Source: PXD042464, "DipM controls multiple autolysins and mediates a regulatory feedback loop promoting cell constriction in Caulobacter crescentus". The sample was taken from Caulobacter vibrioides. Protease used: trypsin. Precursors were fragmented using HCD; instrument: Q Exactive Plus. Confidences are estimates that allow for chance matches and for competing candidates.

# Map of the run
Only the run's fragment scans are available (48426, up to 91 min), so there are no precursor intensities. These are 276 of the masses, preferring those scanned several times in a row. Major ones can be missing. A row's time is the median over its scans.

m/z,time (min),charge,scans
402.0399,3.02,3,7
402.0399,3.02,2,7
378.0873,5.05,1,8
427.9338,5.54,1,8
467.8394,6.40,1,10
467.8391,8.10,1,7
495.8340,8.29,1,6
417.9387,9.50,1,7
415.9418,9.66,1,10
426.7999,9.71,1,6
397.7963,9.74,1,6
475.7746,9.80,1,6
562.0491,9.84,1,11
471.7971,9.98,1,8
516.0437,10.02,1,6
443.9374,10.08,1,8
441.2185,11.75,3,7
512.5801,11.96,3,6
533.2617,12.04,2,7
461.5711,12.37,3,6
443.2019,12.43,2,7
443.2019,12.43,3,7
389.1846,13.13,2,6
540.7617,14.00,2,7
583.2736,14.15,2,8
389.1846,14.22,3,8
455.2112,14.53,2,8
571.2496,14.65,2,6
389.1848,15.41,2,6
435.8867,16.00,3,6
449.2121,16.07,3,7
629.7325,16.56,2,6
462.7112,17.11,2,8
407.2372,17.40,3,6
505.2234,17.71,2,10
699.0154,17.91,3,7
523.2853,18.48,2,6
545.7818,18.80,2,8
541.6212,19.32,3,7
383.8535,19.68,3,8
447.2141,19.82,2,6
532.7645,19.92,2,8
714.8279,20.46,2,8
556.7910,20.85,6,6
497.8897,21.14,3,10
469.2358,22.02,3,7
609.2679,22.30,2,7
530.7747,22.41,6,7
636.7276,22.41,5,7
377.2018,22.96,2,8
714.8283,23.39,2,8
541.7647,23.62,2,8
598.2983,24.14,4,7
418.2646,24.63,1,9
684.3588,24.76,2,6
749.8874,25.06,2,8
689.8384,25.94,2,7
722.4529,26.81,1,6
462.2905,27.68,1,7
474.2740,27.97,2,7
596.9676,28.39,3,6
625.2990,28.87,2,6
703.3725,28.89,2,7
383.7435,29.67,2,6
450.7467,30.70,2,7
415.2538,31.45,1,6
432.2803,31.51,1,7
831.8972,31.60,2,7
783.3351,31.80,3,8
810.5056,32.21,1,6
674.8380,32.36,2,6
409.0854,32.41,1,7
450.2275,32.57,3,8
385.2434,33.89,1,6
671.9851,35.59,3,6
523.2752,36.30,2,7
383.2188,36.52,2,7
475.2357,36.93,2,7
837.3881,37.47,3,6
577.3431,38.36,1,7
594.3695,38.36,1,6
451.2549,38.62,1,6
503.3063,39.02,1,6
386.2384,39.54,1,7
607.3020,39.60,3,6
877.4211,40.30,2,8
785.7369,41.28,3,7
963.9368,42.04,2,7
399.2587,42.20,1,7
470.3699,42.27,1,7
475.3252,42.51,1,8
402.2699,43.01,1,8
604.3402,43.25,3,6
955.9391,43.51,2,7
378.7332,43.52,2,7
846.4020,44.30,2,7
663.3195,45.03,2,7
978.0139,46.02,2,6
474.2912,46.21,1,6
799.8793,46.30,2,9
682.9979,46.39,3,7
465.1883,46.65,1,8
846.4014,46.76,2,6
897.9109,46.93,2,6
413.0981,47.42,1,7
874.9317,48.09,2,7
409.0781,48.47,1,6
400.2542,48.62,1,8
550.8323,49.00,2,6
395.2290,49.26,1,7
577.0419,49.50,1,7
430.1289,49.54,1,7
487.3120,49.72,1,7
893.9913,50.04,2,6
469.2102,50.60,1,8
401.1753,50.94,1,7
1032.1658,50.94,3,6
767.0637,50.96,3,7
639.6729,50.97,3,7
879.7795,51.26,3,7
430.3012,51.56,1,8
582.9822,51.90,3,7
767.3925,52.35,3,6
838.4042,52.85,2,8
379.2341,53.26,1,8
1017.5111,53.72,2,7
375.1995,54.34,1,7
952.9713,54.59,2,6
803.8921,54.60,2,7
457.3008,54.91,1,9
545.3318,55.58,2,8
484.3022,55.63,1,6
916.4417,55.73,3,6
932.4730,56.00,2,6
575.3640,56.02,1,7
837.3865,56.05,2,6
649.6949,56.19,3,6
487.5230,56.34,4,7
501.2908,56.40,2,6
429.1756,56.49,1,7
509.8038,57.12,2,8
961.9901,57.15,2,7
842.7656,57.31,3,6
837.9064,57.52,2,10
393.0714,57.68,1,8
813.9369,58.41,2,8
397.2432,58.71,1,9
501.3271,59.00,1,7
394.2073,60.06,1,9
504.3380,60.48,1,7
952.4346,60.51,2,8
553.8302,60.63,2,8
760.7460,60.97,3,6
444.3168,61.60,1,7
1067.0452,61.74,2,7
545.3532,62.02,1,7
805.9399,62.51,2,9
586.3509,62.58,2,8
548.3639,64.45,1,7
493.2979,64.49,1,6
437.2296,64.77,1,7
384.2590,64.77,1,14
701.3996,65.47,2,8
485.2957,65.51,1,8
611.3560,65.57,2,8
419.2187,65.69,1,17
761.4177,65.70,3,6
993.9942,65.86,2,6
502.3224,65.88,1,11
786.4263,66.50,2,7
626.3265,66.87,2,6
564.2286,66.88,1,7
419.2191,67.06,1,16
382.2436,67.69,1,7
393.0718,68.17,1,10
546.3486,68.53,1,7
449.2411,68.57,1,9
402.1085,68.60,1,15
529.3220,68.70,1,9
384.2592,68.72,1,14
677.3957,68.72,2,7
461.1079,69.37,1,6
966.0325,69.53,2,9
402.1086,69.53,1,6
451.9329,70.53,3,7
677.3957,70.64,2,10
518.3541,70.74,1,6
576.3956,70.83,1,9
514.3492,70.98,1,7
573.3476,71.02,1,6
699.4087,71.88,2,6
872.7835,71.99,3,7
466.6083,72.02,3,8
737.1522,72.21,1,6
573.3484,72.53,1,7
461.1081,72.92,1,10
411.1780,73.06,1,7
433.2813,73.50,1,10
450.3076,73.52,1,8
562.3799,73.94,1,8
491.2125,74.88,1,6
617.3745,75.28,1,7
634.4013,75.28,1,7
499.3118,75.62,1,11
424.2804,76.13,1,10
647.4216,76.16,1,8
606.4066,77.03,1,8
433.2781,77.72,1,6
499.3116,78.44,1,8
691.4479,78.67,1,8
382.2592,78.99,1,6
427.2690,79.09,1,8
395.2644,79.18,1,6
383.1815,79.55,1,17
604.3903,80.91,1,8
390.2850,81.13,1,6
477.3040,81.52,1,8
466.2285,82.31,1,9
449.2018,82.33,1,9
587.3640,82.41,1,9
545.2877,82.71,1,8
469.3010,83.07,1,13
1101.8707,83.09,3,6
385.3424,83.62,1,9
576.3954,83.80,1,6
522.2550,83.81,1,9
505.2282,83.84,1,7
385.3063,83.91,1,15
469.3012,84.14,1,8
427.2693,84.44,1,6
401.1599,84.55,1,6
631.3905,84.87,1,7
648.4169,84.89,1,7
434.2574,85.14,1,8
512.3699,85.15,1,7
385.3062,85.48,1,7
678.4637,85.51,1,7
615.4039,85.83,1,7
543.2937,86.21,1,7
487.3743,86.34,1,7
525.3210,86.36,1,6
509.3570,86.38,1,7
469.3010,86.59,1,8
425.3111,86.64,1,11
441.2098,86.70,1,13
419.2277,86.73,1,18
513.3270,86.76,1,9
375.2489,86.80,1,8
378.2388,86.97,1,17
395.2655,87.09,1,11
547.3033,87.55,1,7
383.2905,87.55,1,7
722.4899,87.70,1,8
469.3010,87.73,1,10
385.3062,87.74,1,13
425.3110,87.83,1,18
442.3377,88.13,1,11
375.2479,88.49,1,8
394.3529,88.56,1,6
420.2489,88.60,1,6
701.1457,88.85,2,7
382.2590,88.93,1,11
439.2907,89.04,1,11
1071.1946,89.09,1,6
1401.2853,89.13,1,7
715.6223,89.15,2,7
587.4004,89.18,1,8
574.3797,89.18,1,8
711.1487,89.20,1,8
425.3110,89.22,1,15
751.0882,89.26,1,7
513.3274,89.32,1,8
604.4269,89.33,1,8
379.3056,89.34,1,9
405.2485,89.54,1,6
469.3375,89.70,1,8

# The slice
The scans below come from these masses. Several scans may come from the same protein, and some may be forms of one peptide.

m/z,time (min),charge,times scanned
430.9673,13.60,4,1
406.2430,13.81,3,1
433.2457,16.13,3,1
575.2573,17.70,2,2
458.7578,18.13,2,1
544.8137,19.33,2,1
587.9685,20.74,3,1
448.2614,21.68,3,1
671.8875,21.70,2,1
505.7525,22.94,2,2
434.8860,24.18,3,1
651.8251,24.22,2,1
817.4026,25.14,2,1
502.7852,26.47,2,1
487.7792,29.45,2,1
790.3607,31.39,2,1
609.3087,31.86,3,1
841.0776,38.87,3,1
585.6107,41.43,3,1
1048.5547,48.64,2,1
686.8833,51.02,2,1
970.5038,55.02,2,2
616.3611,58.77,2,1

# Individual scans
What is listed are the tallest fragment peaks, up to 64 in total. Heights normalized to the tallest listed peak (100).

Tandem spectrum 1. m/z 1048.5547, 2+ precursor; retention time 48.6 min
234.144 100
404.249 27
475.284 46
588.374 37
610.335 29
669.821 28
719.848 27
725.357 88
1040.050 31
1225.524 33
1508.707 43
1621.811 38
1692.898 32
Ion assignments: 234.144 y2 +SK, 404.249 y4 +GL, 475.284 y5 +A, 588.374 y6 +I, 610.335 b5, 725.357 b6 +D, 1225.524 b12, 669.821 b13^2+ +I, 1508.707 b15 +VA, 1621.811 b16 +I, 1040.050 precursor-17^2+
Leading candidate: RQPIDDGAEAGDIVAIAGLSK - 90%
Protein: Large ribosomal subunit assembly factor BipA (bipA, A0A0H3C6J8)

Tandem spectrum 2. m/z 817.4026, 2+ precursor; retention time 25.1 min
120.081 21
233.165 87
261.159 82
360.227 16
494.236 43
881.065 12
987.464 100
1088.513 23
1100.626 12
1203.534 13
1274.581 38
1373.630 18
Ion assignments: 987.464 y8, 494.236 y8^2+, 1088.513 y9 +T, 1203.534 y10 +D, 1274.581 y11 +A, 1373.630 y12 +V, 261.159 b2 +FI, 360.227 b3 +V, 233.165 a2, 120.081 imm(F)
Leading candidate: FIVADTPGHEQYTR - 90%
Protein: Multifunctional fusion protein (cysC, A0A0H3C9Q7)

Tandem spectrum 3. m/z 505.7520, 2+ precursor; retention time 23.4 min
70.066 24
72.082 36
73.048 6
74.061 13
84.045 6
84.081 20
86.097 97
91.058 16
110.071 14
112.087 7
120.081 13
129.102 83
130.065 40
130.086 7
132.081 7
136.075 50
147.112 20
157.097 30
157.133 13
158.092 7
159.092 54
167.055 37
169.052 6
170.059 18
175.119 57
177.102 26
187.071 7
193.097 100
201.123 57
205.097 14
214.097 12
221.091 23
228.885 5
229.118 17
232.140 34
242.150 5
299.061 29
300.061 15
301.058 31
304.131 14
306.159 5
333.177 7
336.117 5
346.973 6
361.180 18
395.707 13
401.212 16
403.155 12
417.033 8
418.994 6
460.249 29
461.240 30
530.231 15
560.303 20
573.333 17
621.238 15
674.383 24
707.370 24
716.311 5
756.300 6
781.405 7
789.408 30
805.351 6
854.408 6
Ion assignments: 147.112 y1 +K, 333.177 y3 +GE, 461.240 y5 +GA, 560.303 y6 +V, 707.370 y7 +F, 854.408 y8 +M[Oxidation], 157.097 b2 +GV, 304.131 b3 +M[Oxidation], 130.086 y1-17, 129.102 a2, 72.082 imm(V), 84.045 imm(E-18), 84.081 imm(K-17), 120.081 imm(F)
Leading candidate: GVM[Oxidation]FVGAGEK - 99%
Protein: Large ribosomal subunit assembly factor BipA (bipA, A0A0H3C6J8)

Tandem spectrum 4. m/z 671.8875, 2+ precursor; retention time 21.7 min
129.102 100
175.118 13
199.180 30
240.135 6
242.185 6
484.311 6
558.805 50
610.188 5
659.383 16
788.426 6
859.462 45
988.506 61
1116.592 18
Ion assignments: 175.118 y1 +R, 659.383 y6, 788.426 y7 +E, 859.462 y8 +A, 988.506 y9 +E, 1116.592 y10 +K, 558.805 y10^2+, 484.311 b4, 199.180 a2, 242.185 internal LK
Leading candidate: LLKEAESNVAIR - 99%
Protein: Large ribosomal subunit assembly factor BipA (bipA, A0A0H3C6J8)

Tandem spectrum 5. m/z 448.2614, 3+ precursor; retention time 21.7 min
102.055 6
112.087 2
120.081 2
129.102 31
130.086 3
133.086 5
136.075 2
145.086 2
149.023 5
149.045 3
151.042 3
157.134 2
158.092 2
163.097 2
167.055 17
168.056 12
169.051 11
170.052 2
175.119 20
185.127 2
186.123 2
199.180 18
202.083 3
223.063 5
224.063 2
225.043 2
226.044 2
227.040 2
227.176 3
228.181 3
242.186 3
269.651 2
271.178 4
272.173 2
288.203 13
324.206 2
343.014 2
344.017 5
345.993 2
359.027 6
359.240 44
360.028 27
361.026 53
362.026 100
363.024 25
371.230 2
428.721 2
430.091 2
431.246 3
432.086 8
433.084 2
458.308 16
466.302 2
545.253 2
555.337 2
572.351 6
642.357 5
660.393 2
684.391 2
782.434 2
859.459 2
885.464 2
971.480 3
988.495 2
Same neutral mass as scan 4, at another charge and at about the same time. The peaks in common include scan 4's y1, y8 and y9.
Ion assignments: 175.119 y1 +R, 288.203 y2 +I, 359.240 y3 +A, 458.308 y4 +V, 572.351 y5 +N, 859.459 y8 +AES, 988.495 y9 +E, 227.176 b2 +LL, 684.391 b6, 885.464 b8 +SN, 158.092 y1-17, 271.178 y2-17, 642.357 y6-17, 971.480 y9-17, 466.302 b4-18, 199.180 a2, 371.230 internal LKE, 102.055 imm(E), 112.087 imm(R-17)
Leading candidate: LLKEAESNVAIR - 99%
Protein: Large ribosomal subunit assembly factor BipA (bipA, A0A0H3C6J8)

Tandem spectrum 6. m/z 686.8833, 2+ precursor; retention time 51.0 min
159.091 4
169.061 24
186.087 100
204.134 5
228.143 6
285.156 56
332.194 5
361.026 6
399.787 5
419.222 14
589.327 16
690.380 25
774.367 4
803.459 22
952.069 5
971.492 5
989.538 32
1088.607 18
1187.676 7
Ion assignments: 204.134 y2 +GK, 332.194 y4 +GA, 419.222 y5 +S, 589.327 y7 +GL, 690.380 y8 +T, 803.459 y9 +L, 989.538 y10 +W, 1088.607 y11 +V, 1187.676 y12 +V, 186.087 b2 +GQ, 285.156 b3 +V, 169.061 b2-17, 159.091 imm(W)
Leading candidate: GQVVWLTGLSGAGK - 99%
Protein: Multifunctional fusion protein (cysC, A0A0H3C9Q7)

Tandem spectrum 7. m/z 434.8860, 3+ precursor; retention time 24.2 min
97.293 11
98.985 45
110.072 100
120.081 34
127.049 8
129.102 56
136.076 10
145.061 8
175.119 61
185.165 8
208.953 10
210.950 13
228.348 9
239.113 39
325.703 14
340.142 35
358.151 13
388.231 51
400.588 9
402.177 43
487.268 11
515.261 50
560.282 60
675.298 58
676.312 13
Ion assignments: 175.119 y1 +R, 388.231 y3 +NV, 560.282 y5 +GD, 239.113 b2 +HT, 402.177 b3 +Y, 515.261 b4 +L, 487.268 a4, 110.072 imm(H), 136.076 imm(Y)
Leading candidate: HTYLLDGDNVR - 99%
Protein: Multifunctional fusion protein (cysC, A0A0H3C9Q7)

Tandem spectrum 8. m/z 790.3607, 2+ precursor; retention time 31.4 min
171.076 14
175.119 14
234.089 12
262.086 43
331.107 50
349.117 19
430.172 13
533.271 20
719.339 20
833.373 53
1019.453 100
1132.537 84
Ion assignments: 175.119 y1 +R, 533.271 y5, 719.339 y7 +GE, 833.373 y8 +N, 1019.453 y9 +W, 1132.537 y10 +L, 262.086 b2 +C[Carbamidomethyl]T, 349.117 b3 +S, 331.107 b3-18, 430.172 b4-18, 234.089 a2
Leading candidate: C[Carbamidomethyl]TSVLWNGEAGETR - 99%
Protein: Large ribosomal subunit assembly factor BipA (bipA, A0A0H3C6J8)

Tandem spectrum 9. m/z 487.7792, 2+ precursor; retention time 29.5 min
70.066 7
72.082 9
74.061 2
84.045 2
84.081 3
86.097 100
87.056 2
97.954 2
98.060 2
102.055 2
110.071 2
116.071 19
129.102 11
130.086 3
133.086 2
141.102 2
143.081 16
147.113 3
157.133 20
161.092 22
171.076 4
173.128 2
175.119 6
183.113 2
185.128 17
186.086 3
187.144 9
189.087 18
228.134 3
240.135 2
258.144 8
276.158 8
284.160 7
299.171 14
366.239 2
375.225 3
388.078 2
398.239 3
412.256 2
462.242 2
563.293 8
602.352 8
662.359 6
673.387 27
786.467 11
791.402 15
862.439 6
Ion assignments: 147.113 y1 +K, 276.158 y2 +E, 375.225 y3 +V, 602.352 y5 +NL, 673.387 y6 +A, 786.467 y7 +I, 189.087 b2 +ST, 129.102 y1-18, 130.086 y1-17, 258.144 y2-18, 171.076 b2-18, 284.160 b3-18, 161.092 a2, 186.086 internal AN, 228.134 internal NL, 299.171 internal IAN, 398.239 internal ANLV, 412.256 internal IANL, 72.082 imm(V), 74.061 imm(T), 84.045 imm(E-18), 84.081 imm(K-17), 86.097 imm(L/I), 87.056 imm(N), 102.055 imm(E)
Leading candidate: STIANLVEK - 99%
Protein: Multifunctional fusion protein (cysC, A0A0H3C9Q7)
Likely interfering peptide: LAEVTWTR/2 at m/z 488.27, with 175.119 y1, 185.128 b2, 563.293 y4, 662.359 y5, 791.402 y6, 862.439 y7

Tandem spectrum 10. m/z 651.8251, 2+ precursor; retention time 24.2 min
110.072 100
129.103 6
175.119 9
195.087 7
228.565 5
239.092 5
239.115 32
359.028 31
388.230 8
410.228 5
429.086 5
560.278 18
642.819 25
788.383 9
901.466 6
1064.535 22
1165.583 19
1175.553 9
Same neutral mass as scan 7, at another charge and at about the same time. Recurring here: scan 7's b2, y1, y3 and y5.
Ion assignments: 175.119 y1 +R, 388.230 y3 +NV, 560.278 y5 +GD, 788.383 y7 +LD, 901.466 y8 +L, 1064.535 y9 +Y, 1165.583 y10 +T, 239.115 b2 +HT, 642.819 precursor-18^2+, 110.072 imm(H)
Leading candidate: HTYLLDGDNVR - 99%
Protein: Multifunctional fusion protein (cysC, A0A0H3C9Q7)

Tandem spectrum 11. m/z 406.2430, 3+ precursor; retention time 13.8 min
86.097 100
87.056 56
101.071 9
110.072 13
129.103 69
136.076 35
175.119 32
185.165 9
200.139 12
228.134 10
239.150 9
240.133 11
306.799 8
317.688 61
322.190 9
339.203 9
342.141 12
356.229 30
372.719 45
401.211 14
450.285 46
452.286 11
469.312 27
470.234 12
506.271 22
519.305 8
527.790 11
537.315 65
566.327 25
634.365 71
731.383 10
Ion assignments: 450.285 y3 +FRK, 537.315 y4 +S, 634.365 y5 +P, 317.688 y5^2+, 356.229 b3 +KQV, 469.312 b4 +L, 129.103 y1-18, 519.305 y4-18, 731.383 y6-17, 239.150 b2-18, 240.133 b2-17, 339.203 b3-17, 452.286 b4-17, 566.327 b5-17, 200.139 internal QV-28, 228.134 internal QV, 86.097 imm(L/I), 87.056 imm(N), 101.071 imm(Q)
Leading candidate: KQVLNPSFRK - 99%
Protein: Large ribosomal subunit assembly factor BipA (bipA, A0A0H3C6J8)

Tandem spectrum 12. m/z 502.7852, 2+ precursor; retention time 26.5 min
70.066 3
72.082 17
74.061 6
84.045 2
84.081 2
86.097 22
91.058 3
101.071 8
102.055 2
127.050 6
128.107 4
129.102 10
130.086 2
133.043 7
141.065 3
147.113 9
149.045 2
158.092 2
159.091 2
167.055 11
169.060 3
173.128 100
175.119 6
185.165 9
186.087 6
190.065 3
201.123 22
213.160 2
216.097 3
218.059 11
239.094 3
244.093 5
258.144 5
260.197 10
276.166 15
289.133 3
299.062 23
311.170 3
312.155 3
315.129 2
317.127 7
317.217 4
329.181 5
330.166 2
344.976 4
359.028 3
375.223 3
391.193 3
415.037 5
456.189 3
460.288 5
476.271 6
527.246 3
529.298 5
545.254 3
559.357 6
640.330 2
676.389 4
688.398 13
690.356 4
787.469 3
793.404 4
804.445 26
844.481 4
Ion assignments: 147.113 y1 +K, 260.197 y2 +I, 375.223 y3 +D, 476.271 y4 +T, 676.389 y6 +SI, 804.445 y8 +GA, 201.123 b2 +TV, 258.144 b3 +G, 329.181 b4 +A, 529.298 b6 +SI, 129.102 y1-18, 130.086 y1-17, 311.170 b4-18, 74.061 a1, 173.128 a2, 216.097 internal GAS, 312.155 internal ITD-18, 330.166 internal ITD, 72.082 imm(V), 84.081 imm(K-17), 86.097 imm(L/I)
Leading candidate: TVGASITDIK - 99%
Protein: Multifunctional fusion protein (cysC, A0A0H3C9Q7)

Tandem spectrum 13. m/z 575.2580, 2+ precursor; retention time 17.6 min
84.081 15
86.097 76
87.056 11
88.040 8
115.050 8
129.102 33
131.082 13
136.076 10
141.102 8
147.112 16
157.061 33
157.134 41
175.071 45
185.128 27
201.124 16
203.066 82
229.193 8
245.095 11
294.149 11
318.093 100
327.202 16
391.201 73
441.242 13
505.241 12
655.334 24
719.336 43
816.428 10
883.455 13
Ion assignments: 147.112 y1 +K, 294.149 y2 +M[Oxidation], 391.201 y3 +P, 505.241 y4 +N, 719.336 y6 +DV, 203.066 b2 +SD, 318.093 b3 +D, 129.102 y1-18, 327.202 y3-64, 441.242 y4-64, 883.455 y8-64, 175.071 a2, 245.095 internal PM[Oxidation], 84.081 imm(K-17), 86.097 imm(L/I), 87.056 imm(N), 88.040 imm(D)
Leading candidate: SDDLDVNPM[Oxidation]K - 99%
Protein: Large ribosomal subunit assembly factor BipA (bipA, A0A0H3C6J8)

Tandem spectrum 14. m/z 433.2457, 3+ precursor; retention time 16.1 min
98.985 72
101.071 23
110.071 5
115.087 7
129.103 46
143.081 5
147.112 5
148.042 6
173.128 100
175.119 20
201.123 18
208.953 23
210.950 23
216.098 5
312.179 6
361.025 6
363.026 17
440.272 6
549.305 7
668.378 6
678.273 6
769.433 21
Relative to scan 12, this peptide measures about 293.16 Da heavier. Shared peaks include that scan's b2. Moved by the same mass: scan 12's y1 to 440.272 (y3 here), y3 to 668.378 (y5 here), y4 to 769.433 (y6 here).
Ion assignments: 175.119 y1 +R, 312.179 y2 +H, 440.272 y3 +K, 668.378 y5 +DI, 769.433 y6 +T, 549.305 y10^2+, 201.123 b2 +TV, 173.128 a2, 216.098 internal GAS, 110.071 imm(H)
Leading candidate: TVGASITDIKHR - 99%
Protein: Multifunctional fusion protein (cysC, A0A0H3C9Q7)

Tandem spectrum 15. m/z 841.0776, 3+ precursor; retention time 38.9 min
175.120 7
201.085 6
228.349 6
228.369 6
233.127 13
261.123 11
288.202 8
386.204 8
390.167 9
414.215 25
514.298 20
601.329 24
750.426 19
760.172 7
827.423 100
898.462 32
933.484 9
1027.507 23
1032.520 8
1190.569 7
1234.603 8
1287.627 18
Ion assignments: 175.120 y1 +R, 288.202 y2 +L, 601.329 y5 +SPE, 827.423 y7 +PE, 414.215 y7^2+, 898.462 y8 +A, 1027.507 y9 +E, 1190.569 y10 +Y, 1287.627 y11 +P, 386.204 b4, 514.298 b5 +K, 933.484 b9, 1234.603 b12 +VDS, 201.085 internal EA, 233.127 internal PY-28, 261.123 internal PY, 390.167 internal PYE
Leading candidate: SGQLKNFTGVDSPYEAPESPELR - 99%
Protein: Multifunctional fusion protein (cysC, A0A0H3C9Q7)

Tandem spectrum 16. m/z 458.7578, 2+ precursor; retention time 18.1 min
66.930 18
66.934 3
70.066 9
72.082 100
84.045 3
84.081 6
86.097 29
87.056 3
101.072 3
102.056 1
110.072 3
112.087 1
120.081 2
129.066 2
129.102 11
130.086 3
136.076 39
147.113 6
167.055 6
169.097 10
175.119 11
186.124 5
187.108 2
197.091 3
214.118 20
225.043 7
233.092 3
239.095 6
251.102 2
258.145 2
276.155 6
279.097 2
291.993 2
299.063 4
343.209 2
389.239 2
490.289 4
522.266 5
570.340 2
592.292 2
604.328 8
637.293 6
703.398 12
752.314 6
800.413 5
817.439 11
Ion assignments: 147.113 y1 +K, 276.155 y2 +E, 389.239 y3 +L, 490.289 y4 +T, 604.328 y5 +N, 703.398 y6 +V, 817.439 y7 +N, 214.118 b2 +VN, 129.102 y1-18, 130.086 y1-17, 258.145 y2-18, 800.413 y7-17, 197.091 b2-17, 186.124 a2, 72.082 imm(V), 84.045 imm(E-18), 84.081 imm(K-17), 86.097 imm(L/I), 87.056 imm(N), 102.056 imm(E)
Leading candidate: VNVNTLEK - 99%
Protein: Multifunctional fusion protein (cysC, A0A0H3C9Q7)

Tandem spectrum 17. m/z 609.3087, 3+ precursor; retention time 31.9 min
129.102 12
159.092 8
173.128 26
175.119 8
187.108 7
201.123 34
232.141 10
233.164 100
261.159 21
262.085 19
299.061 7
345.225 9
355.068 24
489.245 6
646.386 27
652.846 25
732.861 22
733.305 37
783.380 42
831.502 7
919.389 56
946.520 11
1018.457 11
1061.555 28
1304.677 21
Ion assignments: 175.119 y1 +R, 232.141 y2 +G, 345.225 y3 +I, 646.386 y6 +STL, 831.502 y8 +GK, 946.520 y9 +D, 1061.555 y10 +D, 1304.677 y13 +GSV, 652.846 y13^2+, 732.861 y14^2+ +C[Carbamidomethyl], 783.380 y15^2+ +T, 261.159 b2 +FI, 233.164 a2, 187.108 internal SV, 262.085 internal TC[Carbamidomethyl]
Leading candidate: FITC[Carbamidomethyl]GSVDDGKSTLIGR - 99%
Protein: Multifunctional fusion protein (cysC, A0A0H3C9Q7)

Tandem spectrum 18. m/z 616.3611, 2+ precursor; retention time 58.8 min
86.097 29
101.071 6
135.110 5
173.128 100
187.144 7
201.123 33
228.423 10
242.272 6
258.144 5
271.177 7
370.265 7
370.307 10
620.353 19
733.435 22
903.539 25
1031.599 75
Ion assignments: 620.353 y5, 733.435 y6 +I, 903.539 y8 +GL, 1031.599 y10 +GA, 201.123 b2 +TV, 258.144 b3 +G, 271.177 y2-17, 173.128 a2, 86.097 imm(L/I)
Leading candidate: TVGAGLINFALR - 90%
Protein: Multifunctional fusion protein (cysC, A0A0H3C9Q7)

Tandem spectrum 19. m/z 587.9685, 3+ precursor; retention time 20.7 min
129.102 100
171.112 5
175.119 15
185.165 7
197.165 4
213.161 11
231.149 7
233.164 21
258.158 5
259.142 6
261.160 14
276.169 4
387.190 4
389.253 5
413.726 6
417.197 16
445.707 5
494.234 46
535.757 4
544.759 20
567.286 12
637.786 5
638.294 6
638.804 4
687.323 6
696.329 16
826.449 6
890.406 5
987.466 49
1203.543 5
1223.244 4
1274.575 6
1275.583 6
Against scan 2, this peptide measures about 128.09 Da heavier. The peaks in common include scan 2's y8, y8^2+, y10 and y11. Moved by the same mass: that scan's b2 to 389.253 (b3 here).
Ion assignments: 175.119 y1 +R, 567.286 y4 +QYT, 696.329 y5 +E, 417.197 y6^2+ +H, 890.406 y7 +G, 445.707 y7^2+, 987.466 y8 +P, 494.234 y8^2+, 544.759 y9^2+ +T, 1203.543 y10 +D, 1274.575 y11 +A, 637.786 y11^2+, 687.323 y12^2+ +V, 276.169 b2 +KF, 389.253 b3 +I, 535.757 y9-18^2+, 258.158 b2-18, 259.142 b2-17, 171.112 internal VA, 233.164 internal FI-28, 261.160 internal FI, 1275.583 y11 13C
Leading candidate: KFIVADTPGHEQYTR - 98%
Protein: Multifunctional fusion protein (cysC, A0A0H3C9Q7)

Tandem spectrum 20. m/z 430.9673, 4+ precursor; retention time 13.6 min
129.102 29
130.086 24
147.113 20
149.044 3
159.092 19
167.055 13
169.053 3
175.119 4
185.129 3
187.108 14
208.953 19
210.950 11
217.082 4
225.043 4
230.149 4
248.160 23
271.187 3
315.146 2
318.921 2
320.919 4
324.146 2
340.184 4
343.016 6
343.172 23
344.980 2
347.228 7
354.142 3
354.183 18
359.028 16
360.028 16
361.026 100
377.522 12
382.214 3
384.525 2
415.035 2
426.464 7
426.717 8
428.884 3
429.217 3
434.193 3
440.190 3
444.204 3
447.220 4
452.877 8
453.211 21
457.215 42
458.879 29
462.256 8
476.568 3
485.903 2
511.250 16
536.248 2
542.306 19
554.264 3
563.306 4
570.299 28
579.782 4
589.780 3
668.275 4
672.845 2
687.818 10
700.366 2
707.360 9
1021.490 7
Ion assignments: 147.113 y1 +K, 248.160 y2 +T, 347.228 y3 +V, 462.256 y4 +D, 563.306 y5 +T, 700.366 y6 +H, 384.525 y9^3+ +HWQ, 343.172 b3 +RAD, 457.215 b4 +N, 570.299 b5 +I, 707.360 b6 +H, 354.183 b6^2+, 447.220 b7^2+ +W, 1021.490 b8 +Q, 511.250 b8^2+, 579.782 b9^2+ +H, 687.818 b11^2+ +TD, 458.879 b11^3+, 129.102 y1-18, 130.086 y1-17, 230.149 y2-18, 440.190 b4-17, 429.217 a4, 542.306 a5, 426.464 precursor-18^4+, 217.082 internal TD, 315.146 internal WQ, 324.146 internal HW, 354.142 internal HTD, 453.211 internal HTDV, 159.092 imm(W), 426.717 precursor-18^4+ 13C
Leading candidate: RADNIHWQHTDVTK - 99%
Protein: Multifunctional fusion protein (cysC, A0A0H3C9Q7)

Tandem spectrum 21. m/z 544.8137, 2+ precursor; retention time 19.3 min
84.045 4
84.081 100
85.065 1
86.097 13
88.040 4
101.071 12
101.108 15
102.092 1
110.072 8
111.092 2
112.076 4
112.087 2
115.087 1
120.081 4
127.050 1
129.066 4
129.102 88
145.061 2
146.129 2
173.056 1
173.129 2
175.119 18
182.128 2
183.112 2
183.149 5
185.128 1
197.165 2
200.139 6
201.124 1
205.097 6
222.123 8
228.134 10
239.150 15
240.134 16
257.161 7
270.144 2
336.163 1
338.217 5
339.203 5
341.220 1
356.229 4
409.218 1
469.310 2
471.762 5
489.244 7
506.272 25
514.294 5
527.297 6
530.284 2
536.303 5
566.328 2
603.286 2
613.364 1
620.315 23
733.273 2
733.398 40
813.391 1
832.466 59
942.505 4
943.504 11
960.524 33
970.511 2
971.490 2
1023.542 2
Compared with scan 11, the neutral mass is about 128.09 Da lighter. Recurring here: that scan's b3 and b4. Shifted by that mass: that scan's y4 to 409.218 (y3 here), y5 to 506.272 (y4 here).
Ion assignments: 175.119 y1 +R, 409.218 y3 +SF, 506.272 y4 +P, 620.315 y5 +N, 733.398 y6 +L, 832.466 y7 +V, 960.524 y8 +Q, 257.161 b2 +KQ, 356.229 b3 +V, 469.310 b4 +L, 489.244 y4-17, 603.286 y5-17, 943.504 y8-17, 471.762 y8-18^2+, 239.150 b2-18, 240.134 b2-17, 338.217 b3-18, 339.203 b3-17, 566.328 b5-17, 101.108 a1, 536.303 precursor-17^2+, 200.139 internal QV-28, 228.134 internal QV, 341.220 internal QVL, 84.045 imm(Q-17), 84.081 imm(K-17), 86.097 imm(L/I), 101.071 imm(Q), 112.087 imm(R-17), 120.081 imm(F)
Leading candidate: KQVLNPSFR - 99%
Protein: Large ribosomal subunit assembly factor BipA (bipA, A0A0H3C6J8)

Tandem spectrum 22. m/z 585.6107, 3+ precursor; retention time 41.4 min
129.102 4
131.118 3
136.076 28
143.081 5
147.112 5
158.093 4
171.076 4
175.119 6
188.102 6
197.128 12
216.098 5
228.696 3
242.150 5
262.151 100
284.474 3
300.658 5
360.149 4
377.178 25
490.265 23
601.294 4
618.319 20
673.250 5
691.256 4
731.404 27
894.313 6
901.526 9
Ion assignments: 175.119 y1 +R, 262.151 y2 +S, 377.178 y3 +D, 158.093 y1-17, 360.149 y3-17, 143.081 internal AA
Leading candidate: MIFEDQMAALEVDSR - 60%; anything else - 40%
Protein: Multifunctional fusion protein (cysC, A0A0H3C9Q7), if the peptide is right

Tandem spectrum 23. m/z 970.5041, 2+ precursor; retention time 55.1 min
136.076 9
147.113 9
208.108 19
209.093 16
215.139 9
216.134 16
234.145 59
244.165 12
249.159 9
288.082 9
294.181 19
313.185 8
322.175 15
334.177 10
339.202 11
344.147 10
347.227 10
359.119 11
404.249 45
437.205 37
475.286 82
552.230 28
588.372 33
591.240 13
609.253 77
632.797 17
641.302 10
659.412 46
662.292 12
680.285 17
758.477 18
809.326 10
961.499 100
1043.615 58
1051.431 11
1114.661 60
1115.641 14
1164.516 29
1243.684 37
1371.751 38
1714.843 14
Compared with scan 1, the neutral mass is about 156.10 Da lighter. Recurring here: that scan's y2, y4, y5 and y6.
Ion assignments: 147.113 y1 +K, 234.145 y2 +S, 347.227 y3 +L, 404.249 y4 +G, 475.286 y5 +A, 588.372 y6 +I, 659.412 y7 +A, 758.477 y8 +V, 1043.615 y11 +GDI, 1114.661 y12 +A, 1243.684 y13 +E, 1371.751 y15 +GA, 339.202 b3 +QPI, 216.134 y2-18, 208.108 b2-18, 209.093 b2-17, 322.175 b3-17, 437.205 b4-17, 552.230 b5-17, 609.253 b6-17, 680.285 b7-17, 809.326 b8-17, 1051.431 b11-18, 1164.516 b12-18, 961.499 precursor-18^2+, 288.082 internal DDG, 313.185 internal AIAG, 344.147 internal IDD, 359.119 internal DDGA
Leading candidate: QPIDDGAEAGDIVAIAGLSK - 99%
Protein: Large ribosomal subunit assembly factor BipA (bipA, A0A0H3C6J8)

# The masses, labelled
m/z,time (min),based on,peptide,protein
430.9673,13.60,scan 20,RADNIHWQHTDVTK,cysC
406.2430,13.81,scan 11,KQVLNPSFRK,bipA
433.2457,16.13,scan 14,TVGASITDIKHR,cysC
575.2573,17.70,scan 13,SDDLDVNPM[Oxidation]K,bipA
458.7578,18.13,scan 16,VNVNTLEK,cysC
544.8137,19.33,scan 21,KQVLNPSFR,bipA
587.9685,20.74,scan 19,KFIVADTPGHEQYTR,cysC
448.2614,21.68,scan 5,LLKEAESNVAIR,bipA
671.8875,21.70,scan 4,LLKEAESNVAIR,bipA
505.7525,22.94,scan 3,GVM[Oxidation]FVGAGEK,bipA
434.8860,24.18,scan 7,HTYLLDGDNVR,cysC
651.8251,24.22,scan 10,HTYLLDGDNVR,cysC
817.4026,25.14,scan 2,FIVADTPGHEQYTR,cysC
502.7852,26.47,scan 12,TVGASITDIK,cysC
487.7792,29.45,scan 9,STIANLVEK,cysC
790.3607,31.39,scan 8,C[Carbamidomethyl]TSVLWNGEAGETR,bipA
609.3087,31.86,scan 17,FITC[Carbamidomethyl]GSVDDGKSTLIGR,cysC
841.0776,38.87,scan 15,SGQLKNFTGVDSPYEAPESPELR,cysC
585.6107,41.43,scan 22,MIFEDQMAALEVDSR (uncertain),"cysC, if the peptide is right"
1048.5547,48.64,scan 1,RQPIDDGAEAGDIVAIAGLSK,bipA
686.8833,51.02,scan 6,GQVVWLTGLSGAGK,cysC
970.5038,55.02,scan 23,QPIDDGAEAGDIVAIAGLSK,bipA
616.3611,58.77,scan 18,TVGAGLINFALR,cysC

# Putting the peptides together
- Scans 1, 3, 4, 5, 8, 11, 13, 21 and 23: 8 peptides of Large ribosomal subunit assembly factor BipA (bipA, A0A0H3C6J8). These scans cover residues 58-71, 267-287, 341-352, 514-523, 536-545 and 595-604 of its 610 residues.
- Scans 2, 6, 7, 9, 10, 12, 14, 15, 16, 17, 18, 19 and 20: 12 peptides of Multifunctional fusion protein (cysC, A0A0H3C9Q7). These scans cover residues 27-43, 105-119, 359-378, 424-449, 460-482, 490-500 and 585-607 of its 635 residues. Scan 22 may belong here too.